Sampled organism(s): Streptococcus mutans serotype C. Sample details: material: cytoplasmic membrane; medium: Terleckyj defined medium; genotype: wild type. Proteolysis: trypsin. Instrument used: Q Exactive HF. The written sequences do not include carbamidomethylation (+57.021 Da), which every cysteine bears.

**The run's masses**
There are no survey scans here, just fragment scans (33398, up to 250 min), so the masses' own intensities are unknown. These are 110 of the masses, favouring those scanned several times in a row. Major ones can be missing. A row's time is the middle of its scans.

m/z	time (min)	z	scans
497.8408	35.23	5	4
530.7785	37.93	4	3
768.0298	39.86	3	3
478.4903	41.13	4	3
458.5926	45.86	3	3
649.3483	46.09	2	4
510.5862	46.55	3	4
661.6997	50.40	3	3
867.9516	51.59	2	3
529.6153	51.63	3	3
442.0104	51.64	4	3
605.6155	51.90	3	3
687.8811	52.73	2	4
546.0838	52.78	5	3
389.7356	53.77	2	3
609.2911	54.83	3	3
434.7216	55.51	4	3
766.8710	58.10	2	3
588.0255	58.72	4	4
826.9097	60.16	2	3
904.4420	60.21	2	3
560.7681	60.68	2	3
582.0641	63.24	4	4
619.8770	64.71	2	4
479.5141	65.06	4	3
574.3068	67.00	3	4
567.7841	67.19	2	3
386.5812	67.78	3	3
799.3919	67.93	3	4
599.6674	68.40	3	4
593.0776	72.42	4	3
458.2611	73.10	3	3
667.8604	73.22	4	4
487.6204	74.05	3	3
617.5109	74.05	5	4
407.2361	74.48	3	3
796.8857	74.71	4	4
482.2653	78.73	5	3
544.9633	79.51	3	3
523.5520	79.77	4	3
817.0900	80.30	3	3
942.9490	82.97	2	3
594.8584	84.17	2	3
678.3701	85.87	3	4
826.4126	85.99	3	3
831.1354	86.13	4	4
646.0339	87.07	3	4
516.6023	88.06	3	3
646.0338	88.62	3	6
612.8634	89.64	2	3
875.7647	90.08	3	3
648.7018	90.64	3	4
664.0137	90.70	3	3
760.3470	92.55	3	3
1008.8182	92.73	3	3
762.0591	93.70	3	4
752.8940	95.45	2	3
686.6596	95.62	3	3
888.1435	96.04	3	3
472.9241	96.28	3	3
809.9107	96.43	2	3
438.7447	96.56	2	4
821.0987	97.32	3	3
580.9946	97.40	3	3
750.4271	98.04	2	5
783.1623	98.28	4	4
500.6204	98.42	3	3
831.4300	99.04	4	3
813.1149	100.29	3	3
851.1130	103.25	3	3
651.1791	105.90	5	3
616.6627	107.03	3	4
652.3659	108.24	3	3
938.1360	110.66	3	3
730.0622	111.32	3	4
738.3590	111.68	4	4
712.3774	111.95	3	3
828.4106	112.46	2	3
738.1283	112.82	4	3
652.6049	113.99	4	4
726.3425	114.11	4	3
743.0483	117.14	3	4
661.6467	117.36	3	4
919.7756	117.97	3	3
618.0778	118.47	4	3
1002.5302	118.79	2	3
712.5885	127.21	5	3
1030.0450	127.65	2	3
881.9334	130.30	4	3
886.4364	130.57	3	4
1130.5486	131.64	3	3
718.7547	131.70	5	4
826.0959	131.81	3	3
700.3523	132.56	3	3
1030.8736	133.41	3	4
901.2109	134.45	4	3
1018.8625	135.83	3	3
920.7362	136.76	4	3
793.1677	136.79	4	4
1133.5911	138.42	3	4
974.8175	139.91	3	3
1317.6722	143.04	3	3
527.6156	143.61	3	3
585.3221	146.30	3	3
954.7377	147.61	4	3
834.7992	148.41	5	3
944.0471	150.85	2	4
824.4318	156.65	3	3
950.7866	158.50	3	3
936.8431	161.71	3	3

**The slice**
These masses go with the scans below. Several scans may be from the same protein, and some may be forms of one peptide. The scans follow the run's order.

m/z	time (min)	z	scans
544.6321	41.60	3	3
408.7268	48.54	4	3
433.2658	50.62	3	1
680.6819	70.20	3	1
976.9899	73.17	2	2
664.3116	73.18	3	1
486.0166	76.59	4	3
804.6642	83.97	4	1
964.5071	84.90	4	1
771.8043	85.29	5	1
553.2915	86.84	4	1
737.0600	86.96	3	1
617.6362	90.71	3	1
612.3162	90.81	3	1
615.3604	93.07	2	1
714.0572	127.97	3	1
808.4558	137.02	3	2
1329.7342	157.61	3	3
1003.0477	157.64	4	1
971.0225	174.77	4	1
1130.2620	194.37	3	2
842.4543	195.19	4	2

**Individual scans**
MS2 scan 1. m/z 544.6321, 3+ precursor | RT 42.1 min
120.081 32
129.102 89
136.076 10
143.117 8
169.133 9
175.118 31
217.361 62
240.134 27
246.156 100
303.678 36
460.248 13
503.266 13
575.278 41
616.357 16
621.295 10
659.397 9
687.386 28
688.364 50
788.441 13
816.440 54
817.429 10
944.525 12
Marked peaks: 175.118 = y1 +R, 246.156 = y2 +A, 460.248 = y4 +VD, 575.278 = y5 +D, 688.364 = y6 +L, 503.266 = b4, 616.357 = b5 +L, 687.386 = b6 +A, 816.440 = b7 +E, 944.525 = b8 +K, 659.397 = a6, 788.441 = a7, 120.081 = Imm-F
Interpretation: FRQALAEKLDVDAR
Probability: 0.99
Protein: L-lactate dehydrogenase (ldh, P26283)

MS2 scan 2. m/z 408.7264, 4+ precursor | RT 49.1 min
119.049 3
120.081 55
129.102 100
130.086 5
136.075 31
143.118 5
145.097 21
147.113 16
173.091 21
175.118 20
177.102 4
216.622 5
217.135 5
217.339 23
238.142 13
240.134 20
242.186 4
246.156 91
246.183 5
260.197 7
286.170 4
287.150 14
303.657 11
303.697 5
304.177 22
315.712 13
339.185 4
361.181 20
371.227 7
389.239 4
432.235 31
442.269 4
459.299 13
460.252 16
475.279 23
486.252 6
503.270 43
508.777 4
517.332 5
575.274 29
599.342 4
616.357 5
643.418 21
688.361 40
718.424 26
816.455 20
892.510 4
The same neutral mass as scan 1, at another charge, but 7 min later. Shared peaks include scan 1's b4, b5, y1, y2, y4, y5 and y6.
Marked peaks: 175.118 = y1 +R, 246.156 = y2 +A, 361.181 = y3 +D, 460.252 = y4 +V, 575.274 = y5 +D, 688.361 = y6 +L, 816.455 = y7 +K, 508.777 = y9++ +AE, 304.177 = b2 +FR, 432.235 = b3 +Q, 216.622 = b3++, 503.270 = b4 +A, 616.357 = b5 +L, 286.170 = b2-H2O, 287.150 = b2-NH3, 486.252 = b4-NH3, 475.279 = a4, 242.186 = int KL, 371.227 = int EKL, 120.081 = Imm-F
Interpretation: FRQALAEKLDVDAR
Probability: 0.99
Protein: L-lactate dehydrogenase (ldh, P26283)

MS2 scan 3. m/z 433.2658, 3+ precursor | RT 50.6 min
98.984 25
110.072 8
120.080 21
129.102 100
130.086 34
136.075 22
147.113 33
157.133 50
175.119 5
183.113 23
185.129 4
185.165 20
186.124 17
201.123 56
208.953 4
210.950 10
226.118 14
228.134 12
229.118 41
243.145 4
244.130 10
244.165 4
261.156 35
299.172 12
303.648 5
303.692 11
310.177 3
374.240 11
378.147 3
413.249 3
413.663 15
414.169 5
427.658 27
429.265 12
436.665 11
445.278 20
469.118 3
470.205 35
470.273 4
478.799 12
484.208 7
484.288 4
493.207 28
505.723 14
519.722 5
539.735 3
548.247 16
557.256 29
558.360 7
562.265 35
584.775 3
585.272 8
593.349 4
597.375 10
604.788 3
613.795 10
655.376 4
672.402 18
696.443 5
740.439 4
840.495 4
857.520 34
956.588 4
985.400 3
Marked peaks: 147.113 = y1 +K, 261.156 = y2 +N, 374.240 = y3 +I, 445.278 = y4 +A, 558.360 = y5 +L, 672.402 = y6 +N, 857.520 = y8 +GK, 429.265 = y8++, 956.588 = y9 +V, 478.799 = y9++, 229.118 = b2 +LD, 129.102 = y1-H2O, 130.086 = y1-NH3, 243.145 = y2-H2O, 244.130 = y2-NH3, 655.376 = y6-NH3, 840.495 = y8-NH3, 201.123 = a2, 299.172 = int NLA, 413.249 = int GKNL
Interpretation: LDLVGKNLAINK
Probability: 0.99
Protein: L-lactate dehydrogenase (ldh, P26283)

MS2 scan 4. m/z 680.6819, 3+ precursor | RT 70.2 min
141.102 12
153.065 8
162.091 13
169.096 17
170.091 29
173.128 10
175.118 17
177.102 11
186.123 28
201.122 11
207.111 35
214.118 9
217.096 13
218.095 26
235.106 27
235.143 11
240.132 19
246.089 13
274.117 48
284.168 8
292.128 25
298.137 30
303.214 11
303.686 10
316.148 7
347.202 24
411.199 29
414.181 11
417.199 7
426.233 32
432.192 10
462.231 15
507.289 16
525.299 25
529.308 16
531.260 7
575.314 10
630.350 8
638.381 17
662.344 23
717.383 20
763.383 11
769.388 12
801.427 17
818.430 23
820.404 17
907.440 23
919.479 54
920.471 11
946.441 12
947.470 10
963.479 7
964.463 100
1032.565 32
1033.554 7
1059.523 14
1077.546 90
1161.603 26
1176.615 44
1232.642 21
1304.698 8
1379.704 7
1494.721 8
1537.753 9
Marked peaks: 175.118 = y1 +R, 347.202 = y3 +TA, 462.231 = y4 +D, 575.314 = y5 +L, 662.344 = y6 +S, 763.383 = y7 +T, 820.404 = y8 +G, 907.440 = y9 +S, 964.463 = y10 +G, 1077.546 = y11 +I, 1176.615 = y12 +V, 1304.698 = y13 +K, 717.383 = y14++ +E, 801.427 = y16++ +PA, 235.106 = b2 +FS, 292.128 = b3 +G, 963.479 = b9, 946.441 = y10-H2O, 1059.523 = y11-H2O, 217.096 = b2-H2O, 274.117 = b3-H2O, 207.111 = a2, 141.102 = int PA-CO, 169.096 = int PA, 173.128 = int SL-CO, 201.122 = int SL, 298.137 = int PAE, 316.148 = int SLD, 417.199 = int TSLD, 426.233 = int PAEK, 525.299 = int PAEKV, 638.381 = int PAEKVI
Interpretation: FSGFPAEKVIGSGTSLDTAR
Probability: 0.99
Protein: L-lactate dehydrogenase (ldh, P26283)

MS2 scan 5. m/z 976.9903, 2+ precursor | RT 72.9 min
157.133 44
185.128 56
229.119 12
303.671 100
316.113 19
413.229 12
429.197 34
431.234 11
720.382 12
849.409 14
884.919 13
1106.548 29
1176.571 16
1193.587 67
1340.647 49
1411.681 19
Marked peaks: 431.234 = y4, 720.382 = y7 +FAA, 849.409 = y8 +E, 1106.548 = y10 +KE, 1193.587 = y11 +S, 1340.647 = y12 +F, 1411.681 = y13 +A, 884.919 = y16++ +IDE, 185.128 = b2 +AI, 413.229 = b4 +ID, 1176.571 = y11-NH3, 157.133 = a2, 316.113 = int DEA, 429.197 = int IDEA
Interpretation: AIIDEAFSKEEFAAAARN
Probability: 0.90
Protein: L-lactate dehydrogenase (ldh, P26283)

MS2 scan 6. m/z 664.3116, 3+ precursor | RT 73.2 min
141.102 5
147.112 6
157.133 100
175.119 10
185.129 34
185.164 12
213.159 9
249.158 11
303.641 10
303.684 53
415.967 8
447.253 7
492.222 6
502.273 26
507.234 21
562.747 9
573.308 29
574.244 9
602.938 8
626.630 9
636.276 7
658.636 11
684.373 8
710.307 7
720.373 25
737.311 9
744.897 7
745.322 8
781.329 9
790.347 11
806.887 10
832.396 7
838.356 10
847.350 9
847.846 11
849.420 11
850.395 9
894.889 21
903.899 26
Marked peaks: 502.273 = y5, 573.308 = y6 +A, 720.373 = y7 +F, 849.420 = y8 +E, 847.350 = y15++, 903.899 = y16++ +I, 602.938 = y16+++, 185.129 = b2 +AI, 507.234 = b9++, 636.276 = b11++ +EE, 745.322 = b13++ +FA, 832.396 = y8-NH3, 838.356 = y15-H2O++, 894.889 = y16-H2O++, 562.747 = b10-H2O++, 157.133 = a2, 658.636 = p-NH3+++, 847.846 = y15++ M+1
Interpretation: AIIDEAFSKEEFAAAARN with a calcium ion in place of two protons (+37.947 Da); the site is not settled
Probability: 0.40
Protein: L-lactate dehydrogenase (ldh, P26283), if the peptide is right

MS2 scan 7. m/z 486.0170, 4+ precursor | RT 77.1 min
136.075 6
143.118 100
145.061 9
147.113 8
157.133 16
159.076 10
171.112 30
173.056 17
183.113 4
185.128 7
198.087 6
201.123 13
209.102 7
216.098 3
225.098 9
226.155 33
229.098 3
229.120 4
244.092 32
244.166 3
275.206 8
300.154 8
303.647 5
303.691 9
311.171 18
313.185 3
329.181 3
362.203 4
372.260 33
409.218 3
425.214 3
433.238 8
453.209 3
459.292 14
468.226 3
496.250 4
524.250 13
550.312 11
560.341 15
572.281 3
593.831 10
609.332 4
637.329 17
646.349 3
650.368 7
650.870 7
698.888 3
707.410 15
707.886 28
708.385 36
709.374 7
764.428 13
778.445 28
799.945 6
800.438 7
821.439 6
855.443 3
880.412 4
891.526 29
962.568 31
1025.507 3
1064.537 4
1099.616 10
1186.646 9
Marked peaks: 147.113 = y1 +K, 275.206 = y2 +K, 372.260 = y3 +P, 459.292 = y4 +S, 560.341 = y5 +T, 707.410 = y6 +F, 778.445 = y7 +A, 891.526 = y8 +L, 962.568 = y9 +A, 1099.616 = y10 +H, 550.312 = y10++, 1186.646 = y11 +S, 593.831 = y11++, 650.368 = y12++ +L, 707.886 = y13++ +D, 764.428 = y14++ +L, 799.945 = y15++ +A, 171.112 = b2 +AV, 698.888 = y13-H2O++, 143.118 = a2, 145.061 = int GD-CO, 157.133 = int AL-CO, 173.056 = int GD, 183.113 = int LS-H2O, 185.128 = int AL, 201.123 = int LS, 209.102 = int HA, 225.098 = int SH, 226.155 = int PK, 244.092 = int GDA, 300.154 = int DAL, 313.185 = int SPK, 409.218 = int LSHA, 453.209 = int DLSH, 650.870 = y12++ M+1, 708.385 = y13++ M+1
Interpretation: AVGDALDLSHALAFTSPKK
Probability: 0.99
Protein: L-lactate dehydrogenase (ldh, P26283)

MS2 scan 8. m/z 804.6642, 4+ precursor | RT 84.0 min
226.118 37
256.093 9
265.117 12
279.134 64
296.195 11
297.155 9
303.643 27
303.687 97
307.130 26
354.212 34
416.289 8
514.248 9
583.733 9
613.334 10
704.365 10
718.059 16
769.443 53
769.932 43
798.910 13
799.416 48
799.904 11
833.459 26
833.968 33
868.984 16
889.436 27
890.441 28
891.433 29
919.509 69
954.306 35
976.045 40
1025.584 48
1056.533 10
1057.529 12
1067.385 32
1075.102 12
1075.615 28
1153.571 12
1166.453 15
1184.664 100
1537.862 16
Marked peaks: 416.289 = y4, 1184.664 = y11, 1537.862 = y14 +PQK, 769.443 = y14++, 833.459 = y16++ +GA, 868.984 = y17++ +A, 919.509 = y18++ +T, 613.334 = y18+++, 976.045 = y19++ +I, 1025.584 = y20++ +V, 1075.102 = y21++ +V, 307.130 = b2 +YE(+14.02), 954.306 = b8, 1067.385 = b9 +L, 1166.453 = b10 +V, 279.134 = a2, 226.118 = int PQ, 297.155 = int APQ, 354.212 = int PQK, 833.968 = y16++ M+1
Interpretation: YE(+14.02)DCADADLVVITAGAPQKPGETRLDLVGK
Probability: 0.30
Protein: L-lactate dehydrogenase (ldh, P26283), if the peptide is right

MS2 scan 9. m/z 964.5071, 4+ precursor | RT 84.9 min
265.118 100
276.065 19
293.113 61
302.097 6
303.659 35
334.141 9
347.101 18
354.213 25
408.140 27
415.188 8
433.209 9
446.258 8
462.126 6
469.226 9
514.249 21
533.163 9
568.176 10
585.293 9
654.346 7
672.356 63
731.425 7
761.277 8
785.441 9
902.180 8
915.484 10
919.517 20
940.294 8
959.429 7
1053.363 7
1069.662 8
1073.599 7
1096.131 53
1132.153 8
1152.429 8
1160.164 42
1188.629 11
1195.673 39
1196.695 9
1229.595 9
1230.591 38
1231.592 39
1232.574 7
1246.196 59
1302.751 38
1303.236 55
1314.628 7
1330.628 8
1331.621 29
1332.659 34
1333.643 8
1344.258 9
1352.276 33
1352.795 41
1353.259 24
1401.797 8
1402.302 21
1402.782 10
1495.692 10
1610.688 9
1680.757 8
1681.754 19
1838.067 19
Marked peaks: 1069.662 = y10, 1838.067 = y17, 919.517 = y17++, 1096.131 = y20++ +PQK, 1160.164 = y22++ +GA, 1195.673 = y23++ +A, 1246.196 = y24++ +T, 1302.751 = y25++ +I, 1352.276 = y26++ +V, 1401.797 = y27++ +V, 293.113 = b2 +YE, 408.140 = b3 +D, 568.176 = b4 +C, 940.294 = b8, 1053.363 = b9 +L, 1152.429 = b10 +V, 265.118 = a2, 276.065 = int DC, 302.097 = int DAD, 347.101 = int DCA, 354.213 = int PQK, 462.126 = int DCAD, 1402.302 = y27++ M+1
Interpretation: YEDCADADLVVITAGAPQKPGETRLDLVGKNLAINK
Probability: 0.90
Protein: L-lactate dehydrogenase (ldh, P26283)
Likely also present: VFADYTGEEELPELEGK (2+, m/z 963.46): 433.209 = b4, 446.258 = y4, 672.356 = y6, 785.441 = y7, 1330.628 = y12

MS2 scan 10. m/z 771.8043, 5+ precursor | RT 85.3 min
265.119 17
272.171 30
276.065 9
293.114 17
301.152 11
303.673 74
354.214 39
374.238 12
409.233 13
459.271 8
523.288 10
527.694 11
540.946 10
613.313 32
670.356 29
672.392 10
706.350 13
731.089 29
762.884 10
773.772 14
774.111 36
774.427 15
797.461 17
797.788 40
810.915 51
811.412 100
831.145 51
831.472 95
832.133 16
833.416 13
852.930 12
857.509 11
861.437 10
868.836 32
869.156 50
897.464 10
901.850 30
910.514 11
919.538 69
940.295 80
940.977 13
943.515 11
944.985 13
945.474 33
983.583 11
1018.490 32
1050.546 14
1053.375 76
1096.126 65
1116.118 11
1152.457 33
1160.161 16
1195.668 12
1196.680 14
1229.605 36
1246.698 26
The same neutral mass as scan 9, in a different charge state and at about the same time. Shared peaks include that scan's b2, b8, b9, y17++, y20++, y22++ and y23++.
Marked peaks: 374.238 = y3 +INK, 672.392 = y6 +NLA, 857.509 = y8 +GK, 919.538 = y17++, 983.583 = y18++ +K, 1096.126 = y20++ +PQ, 731.089 = y20+++, 1160.161 = y22++ +GA, 773.772 = y22+++, 1195.668 = y23++ +A, 797.461 = y23+++, 831.145 = y24+++ +T, 868.836 = y25+++ +I, 901.850 = y26+++ +V, 293.114 = b2 +YE, 940.295 = b8, 1053.375 = b9 +L, 1152.457 = b10 +V, 910.514 = y17-H2O++, 265.119 = a2, 301.152 = int TAGA, 354.214 = int PQK, 774.111 = y22+++ M+1, 831.472 = y24+++ M+1
Interpretation: YEDCADADLVVITAGAPQKPGETRLDLVGKNLAINK
Probability: 0.90
Protein: L-lactate dehydrogenase (ldh, P26283)

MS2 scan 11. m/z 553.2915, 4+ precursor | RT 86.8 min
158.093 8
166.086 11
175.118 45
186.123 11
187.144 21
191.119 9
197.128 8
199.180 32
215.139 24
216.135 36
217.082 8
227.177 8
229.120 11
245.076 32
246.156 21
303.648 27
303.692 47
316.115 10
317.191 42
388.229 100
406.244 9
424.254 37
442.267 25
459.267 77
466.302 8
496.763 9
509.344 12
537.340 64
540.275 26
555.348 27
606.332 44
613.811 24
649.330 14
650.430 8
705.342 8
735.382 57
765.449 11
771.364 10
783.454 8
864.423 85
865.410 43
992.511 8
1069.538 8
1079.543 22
Marked peaks: 175.118 = y1 +R, 246.156 = y2 +A, 317.191 = y3 +A, 388.229 = y4 +A, 459.267 = y5 +A, 606.332 = y6 +F, 735.382 = y7 +E, 864.423 = y8 +E, 992.511 = y9 +K, 496.763 = y9++, 1079.543 = y10 +S, 540.275 = y10++, 613.811 = y11++ +F, 649.330 = y12++ +A, 771.364 = y14++ +DE, 442.267 = b4, 555.348 = b5 +I, 783.454 = b7 +ID, 158.093 = y1-NH3, 705.342 = y13-NH3++, 424.254 = b4-H2O, 537.340 = b5-H2O, 650.430 = b6-H2O, 765.449 = b7-H2O, 215.139 = a2, 216.135 = int SK, 217.082 = int DE-CO, 229.120 = int ID, 245.076 = int DE, 316.115 = int DEA
Interpretation: ELKAIIDEAFSKEEFAAAAR via the M+1 peak
Probability: 0.99
Protein: L-lactate dehydrogenase (ldh, P26283)

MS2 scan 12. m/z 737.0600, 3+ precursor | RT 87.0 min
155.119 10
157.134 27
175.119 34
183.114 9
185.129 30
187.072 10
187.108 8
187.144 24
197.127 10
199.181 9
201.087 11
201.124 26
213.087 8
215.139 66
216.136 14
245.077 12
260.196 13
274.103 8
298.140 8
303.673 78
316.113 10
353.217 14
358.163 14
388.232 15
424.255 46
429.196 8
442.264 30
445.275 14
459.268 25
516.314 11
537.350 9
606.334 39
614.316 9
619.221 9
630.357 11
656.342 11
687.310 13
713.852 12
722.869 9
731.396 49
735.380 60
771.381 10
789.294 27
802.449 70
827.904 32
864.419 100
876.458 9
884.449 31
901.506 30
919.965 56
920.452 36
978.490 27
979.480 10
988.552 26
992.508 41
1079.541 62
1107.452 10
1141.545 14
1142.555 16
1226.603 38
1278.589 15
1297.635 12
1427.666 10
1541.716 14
Marked peaks: 175.119 = y1 +R, 388.232 = y4 +AAA, 459.268 = y5 +A, 606.334 = y6 +F, 303.673 = y6++, 735.380 = y7 +E, 864.419 = y8 +E, 992.508 = y9 +K, 1079.541 = y10 +S, 1226.603 = y11 +F, 1297.635 = y12 +A, 713.852 = y13++ +E, 1541.716 = y14 +D, 827.904 = y15++ +I, 884.449 = y16++ +I, 919.965 = y17++ +A, 656.342 = y18+++ +K, 442.264 = b4, 353.217 = b3-H2O, 424.255 = b4-H2O, 215.139 = a2, 157.134 = int AI-CO, 185.129 = int AI, 201.087 = int EA, 216.136 = int SK, 245.077 = int DE, 316.113 = int DEA, 429.196 = int IDEA
Interpretation: ELKAIIDEAFSKEEFAAAAR
Probability: 0.90
Protein: L-lactate dehydrogenase (ldh, P26283)
Likely also present: SGETEDSTIADISVATNAGQIK (3+, m/z 736.36): 260.196 = y2, 274.103 = b3, 445.275 = y4, 516.314 = y5, 619.221 = b6, 630.357 = y6, 901.506 = y9

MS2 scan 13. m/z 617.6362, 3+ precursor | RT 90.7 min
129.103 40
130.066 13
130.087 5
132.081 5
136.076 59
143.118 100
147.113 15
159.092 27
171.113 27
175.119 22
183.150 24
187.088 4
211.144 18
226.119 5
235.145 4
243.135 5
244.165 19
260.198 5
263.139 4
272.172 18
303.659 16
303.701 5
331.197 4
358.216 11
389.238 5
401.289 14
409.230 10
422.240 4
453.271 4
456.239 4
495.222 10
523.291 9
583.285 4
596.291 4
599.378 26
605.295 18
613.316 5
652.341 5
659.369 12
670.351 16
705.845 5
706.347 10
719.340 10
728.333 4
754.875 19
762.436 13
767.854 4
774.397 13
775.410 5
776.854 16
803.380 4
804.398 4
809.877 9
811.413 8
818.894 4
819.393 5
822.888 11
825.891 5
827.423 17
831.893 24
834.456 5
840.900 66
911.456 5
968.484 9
Marked peaks: 147.113 = y1 +K, 244.165 = y2 +P, 331.197 = y3 +S, 754.875 = y14++, 840.900 = y16++ +GD, 171.113 = b2 +AV, 129.103 = y1-H2O, 130.087 = y1-NH3, 409.230 = y8-NH3++, 803.380 = y15-H2O++, 831.893 = y16-H2O++, 143.118 = a2
Interpretation: AVGDALDLSHALAFTSPK + a calcium ion in place of two protons (+37.947 Da) (site open)
Probability: 0.40
Protein: L-lactate dehydrogenase (ldh, P26283), if the peptide is right

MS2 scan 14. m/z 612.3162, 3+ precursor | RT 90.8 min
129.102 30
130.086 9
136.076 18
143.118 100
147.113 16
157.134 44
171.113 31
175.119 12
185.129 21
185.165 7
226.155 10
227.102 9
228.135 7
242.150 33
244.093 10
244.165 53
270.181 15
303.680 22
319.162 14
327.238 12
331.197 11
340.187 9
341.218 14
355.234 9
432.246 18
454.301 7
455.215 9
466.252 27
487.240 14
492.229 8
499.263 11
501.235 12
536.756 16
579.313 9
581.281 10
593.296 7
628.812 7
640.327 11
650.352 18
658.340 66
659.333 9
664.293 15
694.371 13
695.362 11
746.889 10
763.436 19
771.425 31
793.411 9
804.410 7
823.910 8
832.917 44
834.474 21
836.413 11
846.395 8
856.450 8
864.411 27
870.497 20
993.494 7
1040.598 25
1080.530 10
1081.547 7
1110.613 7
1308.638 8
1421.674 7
Against scan 7, this peptide measures about 106.11 Da lighter. Recurring here: scan 7's b2 and y1. Moved by the same mass, divided by the ion's charge: that scan's y15++ to 746.889 (y14++ here).
Marked peaks: 147.113 = y1 +K, 244.165 = y2 +P, 331.197 = y3 +S, 432.246 = y4 +T, 579.313 = y5 +F, 650.352 = y6 +A, 763.436 = y7 +L, 834.474 = y8 +A, 746.889 = y14++, 804.410 = y15++ +D, 832.917 = y16++ +G, 171.113 = b2 +AV, 228.135 = b3 +G, 664.293 = b7, 864.411 = b9 +LS, 501.235 = b10++ +H, 536.756 = b11++ +A, 593.296 = b12++ +L, 628.812 = b13++ +A, 129.102 = y1-H2O, 130.086 = y1-NH3, 226.155 = y2-H2O, 823.910 = y16-H2O++, 846.395 = b9-H2O, 492.229 = b10-H2O++, 143.118 = a2, 836.413 = a9, 157.134 = int AL-CO, 185.129 = int AL, 244.093 = int GDA
Interpretation: AVGDALDLSHALAFTSPK with a sodium ion in place of a proton (+21.982 Da); the site is not settled
Probability: 0.90
Protein: L-lactate dehydrogenase (ldh, P26283)

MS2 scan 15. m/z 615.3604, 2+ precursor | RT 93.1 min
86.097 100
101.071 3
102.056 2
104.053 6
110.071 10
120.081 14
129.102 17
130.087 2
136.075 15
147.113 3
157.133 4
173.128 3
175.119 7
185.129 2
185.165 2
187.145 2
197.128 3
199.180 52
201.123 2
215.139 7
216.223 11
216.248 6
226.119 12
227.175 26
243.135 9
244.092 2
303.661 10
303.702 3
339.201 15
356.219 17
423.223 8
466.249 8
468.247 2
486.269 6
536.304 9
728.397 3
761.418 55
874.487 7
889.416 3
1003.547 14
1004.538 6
Marked peaks: 147.113 = y1 +K, 423.223 = y3 +FE, 536.304 = y4 +L, 761.418 = y6 +PQ, 1003.547 = y8 +EI, 227.175 = b2 +II, 356.219 = b3 +E, 129.102 = y1-H2O, 130.087 = y1-NH3, 199.180 = a2, 215.139 = int IE-CO, 226.119 = int PQ, 243.135 = int IE, 339.201 = int IPQ, 468.247 = int EIPQ, 486.269 = int PQLF, 86.097 = Imm-L/I, 101.071 = Imm-Q, 102.056 = Imm-E, 120.081 = Imm-F
Interpretation: IIEIPQLFEK
Probability: 0.99
Protein: L-lactate dehydrogenase (ldh, P26283)

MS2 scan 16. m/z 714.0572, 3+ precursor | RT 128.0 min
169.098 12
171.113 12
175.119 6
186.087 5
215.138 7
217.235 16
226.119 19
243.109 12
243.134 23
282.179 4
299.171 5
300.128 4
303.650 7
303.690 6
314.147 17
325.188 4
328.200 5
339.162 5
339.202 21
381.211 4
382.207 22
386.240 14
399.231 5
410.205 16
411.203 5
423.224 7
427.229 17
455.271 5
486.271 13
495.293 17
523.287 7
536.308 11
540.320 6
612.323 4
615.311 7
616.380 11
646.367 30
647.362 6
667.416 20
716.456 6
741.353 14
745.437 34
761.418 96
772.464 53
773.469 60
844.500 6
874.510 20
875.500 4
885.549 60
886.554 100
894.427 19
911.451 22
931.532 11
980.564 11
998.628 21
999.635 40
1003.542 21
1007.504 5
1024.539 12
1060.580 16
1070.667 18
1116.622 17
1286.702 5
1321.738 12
Relative to scan 15, the neutral mass is about 910.44 Da heavier. Shared peaks include scan 15's y3, y4, y6 and y8.
Marked peaks: 423.224 = y3 +FEK, 536.308 = y4 +L, 761.418 = y6 +PQ, 381.211 = y6++, 874.510 = y7 +I, 1003.542 = y8 +E, 1116.622 = y9 +I, 243.109 = b2 +NQ, 300.128 = b3 +G, 741.353 = b7, 911.451 = b9 +LG, 1024.539 = b10 +I, 646.367 = y5-H2O, 894.427 = b9-NH3, 1007.504 = b10-NH3, 299.171 = int QGI, 339.202 = int IPQ, 486.271 = int PQLF, 615.311 = int PQLFE
Interpretation: NQGIAQELGIIEIPQLFEK
Probability: 0.99
Protein: L-lactate dehydrogenase (ldh, P26283)

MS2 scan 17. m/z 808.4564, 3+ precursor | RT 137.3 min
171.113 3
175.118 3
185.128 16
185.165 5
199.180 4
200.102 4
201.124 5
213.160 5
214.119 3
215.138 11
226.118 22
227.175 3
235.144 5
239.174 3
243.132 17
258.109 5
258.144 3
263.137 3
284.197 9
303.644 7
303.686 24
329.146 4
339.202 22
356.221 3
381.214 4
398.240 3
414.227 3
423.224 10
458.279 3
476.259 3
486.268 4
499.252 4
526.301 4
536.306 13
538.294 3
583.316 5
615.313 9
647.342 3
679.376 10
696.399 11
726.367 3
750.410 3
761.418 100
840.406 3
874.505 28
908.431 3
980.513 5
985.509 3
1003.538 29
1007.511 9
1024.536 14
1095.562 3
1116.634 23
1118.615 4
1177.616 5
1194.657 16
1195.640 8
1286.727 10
Against scan 16, this peptide measures about 283.20 Da heavier. Recurring here: scan 16's y3, y4, y6, y6++, y7, y8 and y9. Moved by the same mass: scan 16's b2 to 526.301 (b5 here), b3 to 583.316 (b6 here), b7 to 1024.536 (b10 here), b9 to 1194.657 (b12 here).
Marked peaks: 423.224 = y3 +FEK, 536.306 = y4 +L, 761.418 = y6 +PQ, 381.214 = y6++, 874.505 = y7 +I, 1003.538 = y8 +E, 1116.634 = y9 +I, 1286.727 = y11 +GI, 185.128 = b2 +AL, 284.197 = b3 +V, 398.240 = b4 +N, 526.301 = b5 +Q, 583.316 = b6 +G, 696.399 = b7 +I, 1024.536 = b10 +AQE, 1194.657 = b12 +LG, 258.144 = y2-H2O, 647.342 = y5-NH3, 679.376 = b7-NH3, 750.410 = b8-NH3, 1007.511 = b10-NH3, 1177.616 = b12-NH3, 171.113 = int GI, 185.165 = int LV-CO, 199.180 = int II-CO, 200.102 = int AQ, 213.160 = int LV, 214.119 = int VN, 215.138 = int EL-CO, 226.118 = int PQ, 227.175 = int II, 243.132 = int EL, 258.109 = int QE, 329.146 = int AQE, 339.202 = int IPQ, 486.268 = int PQLF, 615.313 = int PQLFE
Interpretation: ALVNQGIAQELGIIEIPQLFEK
Probability: 0.99
Protein: L-lactate dehydrogenase (ldh, P26283)

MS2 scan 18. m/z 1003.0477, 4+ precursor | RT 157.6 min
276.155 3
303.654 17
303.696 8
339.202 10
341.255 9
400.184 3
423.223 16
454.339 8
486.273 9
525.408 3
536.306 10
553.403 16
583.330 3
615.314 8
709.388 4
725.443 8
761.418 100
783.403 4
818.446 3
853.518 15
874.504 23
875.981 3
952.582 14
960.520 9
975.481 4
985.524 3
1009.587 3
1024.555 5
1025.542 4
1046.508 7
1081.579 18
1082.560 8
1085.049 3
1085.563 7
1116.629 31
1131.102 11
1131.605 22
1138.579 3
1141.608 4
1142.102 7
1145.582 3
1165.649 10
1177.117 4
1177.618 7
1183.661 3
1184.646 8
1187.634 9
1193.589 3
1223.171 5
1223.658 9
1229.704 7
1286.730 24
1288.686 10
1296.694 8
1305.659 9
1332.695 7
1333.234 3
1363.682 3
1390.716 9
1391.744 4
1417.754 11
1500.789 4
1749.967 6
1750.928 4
Marked peaks: no assignments
Interpretation: not identified

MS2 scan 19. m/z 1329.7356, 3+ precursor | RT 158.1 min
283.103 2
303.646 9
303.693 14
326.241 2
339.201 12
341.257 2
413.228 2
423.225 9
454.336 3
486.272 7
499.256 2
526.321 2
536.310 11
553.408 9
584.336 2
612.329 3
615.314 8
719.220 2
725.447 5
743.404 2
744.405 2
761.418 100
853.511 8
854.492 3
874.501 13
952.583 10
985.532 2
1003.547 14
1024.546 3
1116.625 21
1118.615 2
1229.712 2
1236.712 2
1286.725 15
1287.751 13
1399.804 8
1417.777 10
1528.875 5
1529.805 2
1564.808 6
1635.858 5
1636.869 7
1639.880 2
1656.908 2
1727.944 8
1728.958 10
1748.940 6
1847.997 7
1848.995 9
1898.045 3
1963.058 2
Against scan 17, this peptide measures about 1563.84 Da heavier. Shared peaks include that scan's y3, y4, y6, y7, y8, y9 and y11. Moved by the same mass: scan 17's b2 to 1748.940 (b18 here), b3 to 1847.997 (b19 here).
Marked peaks: 423.225 = y3 +FEK, 536.310 = y4 +L, 761.418 = y6 +PQ, 874.501 = y7 +I, 1003.547 = y8 +E, 1116.625 = y9 +I, 1229.712 = y10 +I, 1286.725 = y11 +G, 1399.804 = y12 +L, 1528.875 = y13 +E, 1656.908 = y14 +Q, 1727.944 = y15 +A, 1898.045 = y17 +GI, 341.257 = b3 +KVI, 454.336 = b4 +L, 553.408 = b5 +V, 725.447 = b7 +GD, 853.511 = b9 +GA, 952.583 = b10 +V, 1417.777 = b15, 1564.808 = b16 +F, 1635.858 = b17 +A, 1748.940 = b18 +L, 1847.997 = b19 +V, 743.404 = y6-H2O, 744.405 = y6-NH3, 985.532 = y8-H2O, 1639.880 = y14-NH3, 326.241 = int VIL, 339.201 = int IPQ, 486.272 = int PQLF, 615.314 = int PQLFE, 1636.869 = b17 M+1, 1728.958 = y15 M+1, 1848.995 = b19 M+1
Interpretation: KVILVGDGAVGSSYAFALVNQGIAQELGIIEIPQLFEK
Probability: 0.99
Protein: L-lactate dehydrogenase (ldh, P26283)

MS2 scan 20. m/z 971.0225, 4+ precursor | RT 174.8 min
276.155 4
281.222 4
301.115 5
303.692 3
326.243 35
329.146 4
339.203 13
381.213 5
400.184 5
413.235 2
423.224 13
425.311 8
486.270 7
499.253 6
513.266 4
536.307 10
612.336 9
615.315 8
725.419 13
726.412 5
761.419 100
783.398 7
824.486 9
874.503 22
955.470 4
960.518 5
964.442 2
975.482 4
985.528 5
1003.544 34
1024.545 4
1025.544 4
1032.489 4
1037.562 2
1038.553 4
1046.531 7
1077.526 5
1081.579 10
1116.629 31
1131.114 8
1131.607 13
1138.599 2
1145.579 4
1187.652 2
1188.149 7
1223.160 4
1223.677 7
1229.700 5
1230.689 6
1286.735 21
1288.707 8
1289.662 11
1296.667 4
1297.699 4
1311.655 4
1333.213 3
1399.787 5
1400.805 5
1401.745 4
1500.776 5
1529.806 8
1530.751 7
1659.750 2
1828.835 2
Marked peaks: no assignments
Interpretation: no confident match

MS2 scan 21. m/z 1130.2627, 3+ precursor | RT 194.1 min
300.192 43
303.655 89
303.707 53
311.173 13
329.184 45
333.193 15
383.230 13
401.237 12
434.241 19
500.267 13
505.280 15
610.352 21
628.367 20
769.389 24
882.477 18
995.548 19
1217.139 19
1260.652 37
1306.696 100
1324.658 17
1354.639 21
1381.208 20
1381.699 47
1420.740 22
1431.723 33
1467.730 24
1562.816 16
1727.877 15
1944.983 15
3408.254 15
Marked peaks: 333.193 = y2 +WK, 434.241 = y3 +T, 505.280 = y4 +A, 769.389 = y6 +TY, 882.477 = y7 +L, 995.548 = y8 +I, 1306.696 = y11 +PVD, 1420.740 = y12 +N, 1562.816 = y14 +AA, 1324.658 = y24++, 1381.208 = y25++ +I, 300.192 = b3 +SIV, 401.237 = b4 +T, 628.367 = b6 +QV, 1354.639 = b13, 1467.730 = b14 +I, 1727.877 = b16 +FL, 383.230 = b4-H2O, 610.352 = b6-H2O, 311.173 = int NPV, 1381.699 = y25++ M+1
Interpretation: SIVTQVIESGFNGIFLVAANPVDILTYATWK with a sodium ion in place of a proton (+21.982 Da); the site is not settled
Probability: 0.90
Protein: L-lactate dehydrogenase (ldh, P26283)

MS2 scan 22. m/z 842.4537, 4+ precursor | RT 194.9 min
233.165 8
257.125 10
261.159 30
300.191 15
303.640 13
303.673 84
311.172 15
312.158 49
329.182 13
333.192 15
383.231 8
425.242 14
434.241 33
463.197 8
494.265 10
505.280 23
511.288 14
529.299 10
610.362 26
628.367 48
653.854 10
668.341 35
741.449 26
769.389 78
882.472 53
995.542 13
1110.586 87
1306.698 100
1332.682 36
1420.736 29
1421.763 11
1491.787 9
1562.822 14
Relative to scan 21, this peptide measures about 21.98 Da lighter. Shared peaks include that scan's y2, y3, y4, y6, y7, y11, y12 and y14. Moved by the same mass: scan 21's b13 to 1332.682.
Marked peaks: 333.192 = y2 +WK, 434.241 = y3 +T, 505.280 = y4 +A, 668.341 = y5 +Y, 769.389 = y6 +T, 882.472 = y7 +L, 1110.586 = y9 +DI, 1306.698 = y11 +PV, 653.854 = y11++, 1420.736 = y12 +N, 1491.787 = y13 +A, 1562.822 = y14 +A, 300.191 = b3 +SIV, 529.299 = b5 +TQ, 628.367 = b6 +V, 741.449 = b7 +I, 1332.682 = b13, 383.231 = b4-H2O, 511.288 = b5-H2O, 610.362 = b6-H2O, 233.165 = int IF-CO, 257.125 = int AAN, 261.159 = int IF, 311.172 = int NPV, 312.158 = int PVD, 329.182 = int VTQ, 425.242 = int PVDI
Interpretation: SIVTQVIESGFNGIFLVAANPVDILTYATWK
Probability: 0.99
Protein: L-lactate dehydrogenase (ldh, P26283)

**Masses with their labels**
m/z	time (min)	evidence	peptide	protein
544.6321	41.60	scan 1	FRQALAEKLDVDAR	ldh
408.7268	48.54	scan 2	FRQALAEKLDVDAR	ldh
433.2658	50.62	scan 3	LDLVGKNLAINK	ldh
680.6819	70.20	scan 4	FSGFPAEKVIGSGTSLDTAR	ldh
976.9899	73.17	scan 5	AIIDEAFSKEEFAAAARN	ldh
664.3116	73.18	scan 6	AIIDEAFSKEEFAAAARN with a calcium ion in place of two protons (+37.947 Da); the site is not settled (only a guess)	ldh, if the peptide is right
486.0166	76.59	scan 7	AVGDALDLSHALAFTSPKK	ldh
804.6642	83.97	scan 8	YE(+14.02)DCADADLVVITAGAPQKPGETRLDLVGK (only a guess)	ldh, if the peptide is right
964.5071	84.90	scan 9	YEDCADADLVVITAGAPQKPGETRLDLVGKNLAINK	ldh
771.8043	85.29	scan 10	YEDCADADLVVITAGAPQKPGETRLDLVGKNLAINK	ldh
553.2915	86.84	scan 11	ELKAIIDEAFSKEEFAAAAR via the M+1 peak	ldh
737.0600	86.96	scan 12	ELKAIIDEAFSKEEFAAAAR	ldh
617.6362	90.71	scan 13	AVGDALDLSHALAFTSPK, carrying a calcium ion in place of two protons (+37.947 Da) at an undetermined site (only a guess)	ldh, if the peptide is right
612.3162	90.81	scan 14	AVGDALDLSHALAFTSPK plus a sodium ion in place of a proton (+21.982 Da), site not determined	ldh
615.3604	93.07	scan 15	IIEIPQLFEK	ldh
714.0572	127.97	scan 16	NQGIAQELGIIEIPQLFEK	ldh
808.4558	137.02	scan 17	ALVNQGIAQELGIIEIPQLFEK	ldh
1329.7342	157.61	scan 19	KVILVGDGAVGSSYAFALVNQGIAQELGIIEIPQLFEK	ldh
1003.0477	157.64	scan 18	unlabelled	-
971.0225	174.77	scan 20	unlabelled	-
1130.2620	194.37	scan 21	SIVTQVIESGFNGIFLVAANPVDILTYATWK plus a sodium ion in place of a proton (+21.982 Da), site not determined	ldh
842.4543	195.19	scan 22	SIVTQVIESGFNGIFLVAANPVDILTYATWK	ldh

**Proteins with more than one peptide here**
- Scans 1, 2, 3, 4, 5, 7, 9, 10, 11, 12, 14, 15, 16, 17, 19, 21 and 22: 13 peptides of L-lactate dehydrogenase (ldh, P26283). These scans cover residues 9-65, 71-171 and 308-328 of its 328 residues. Scans 6, 8 and 13 may belong here too.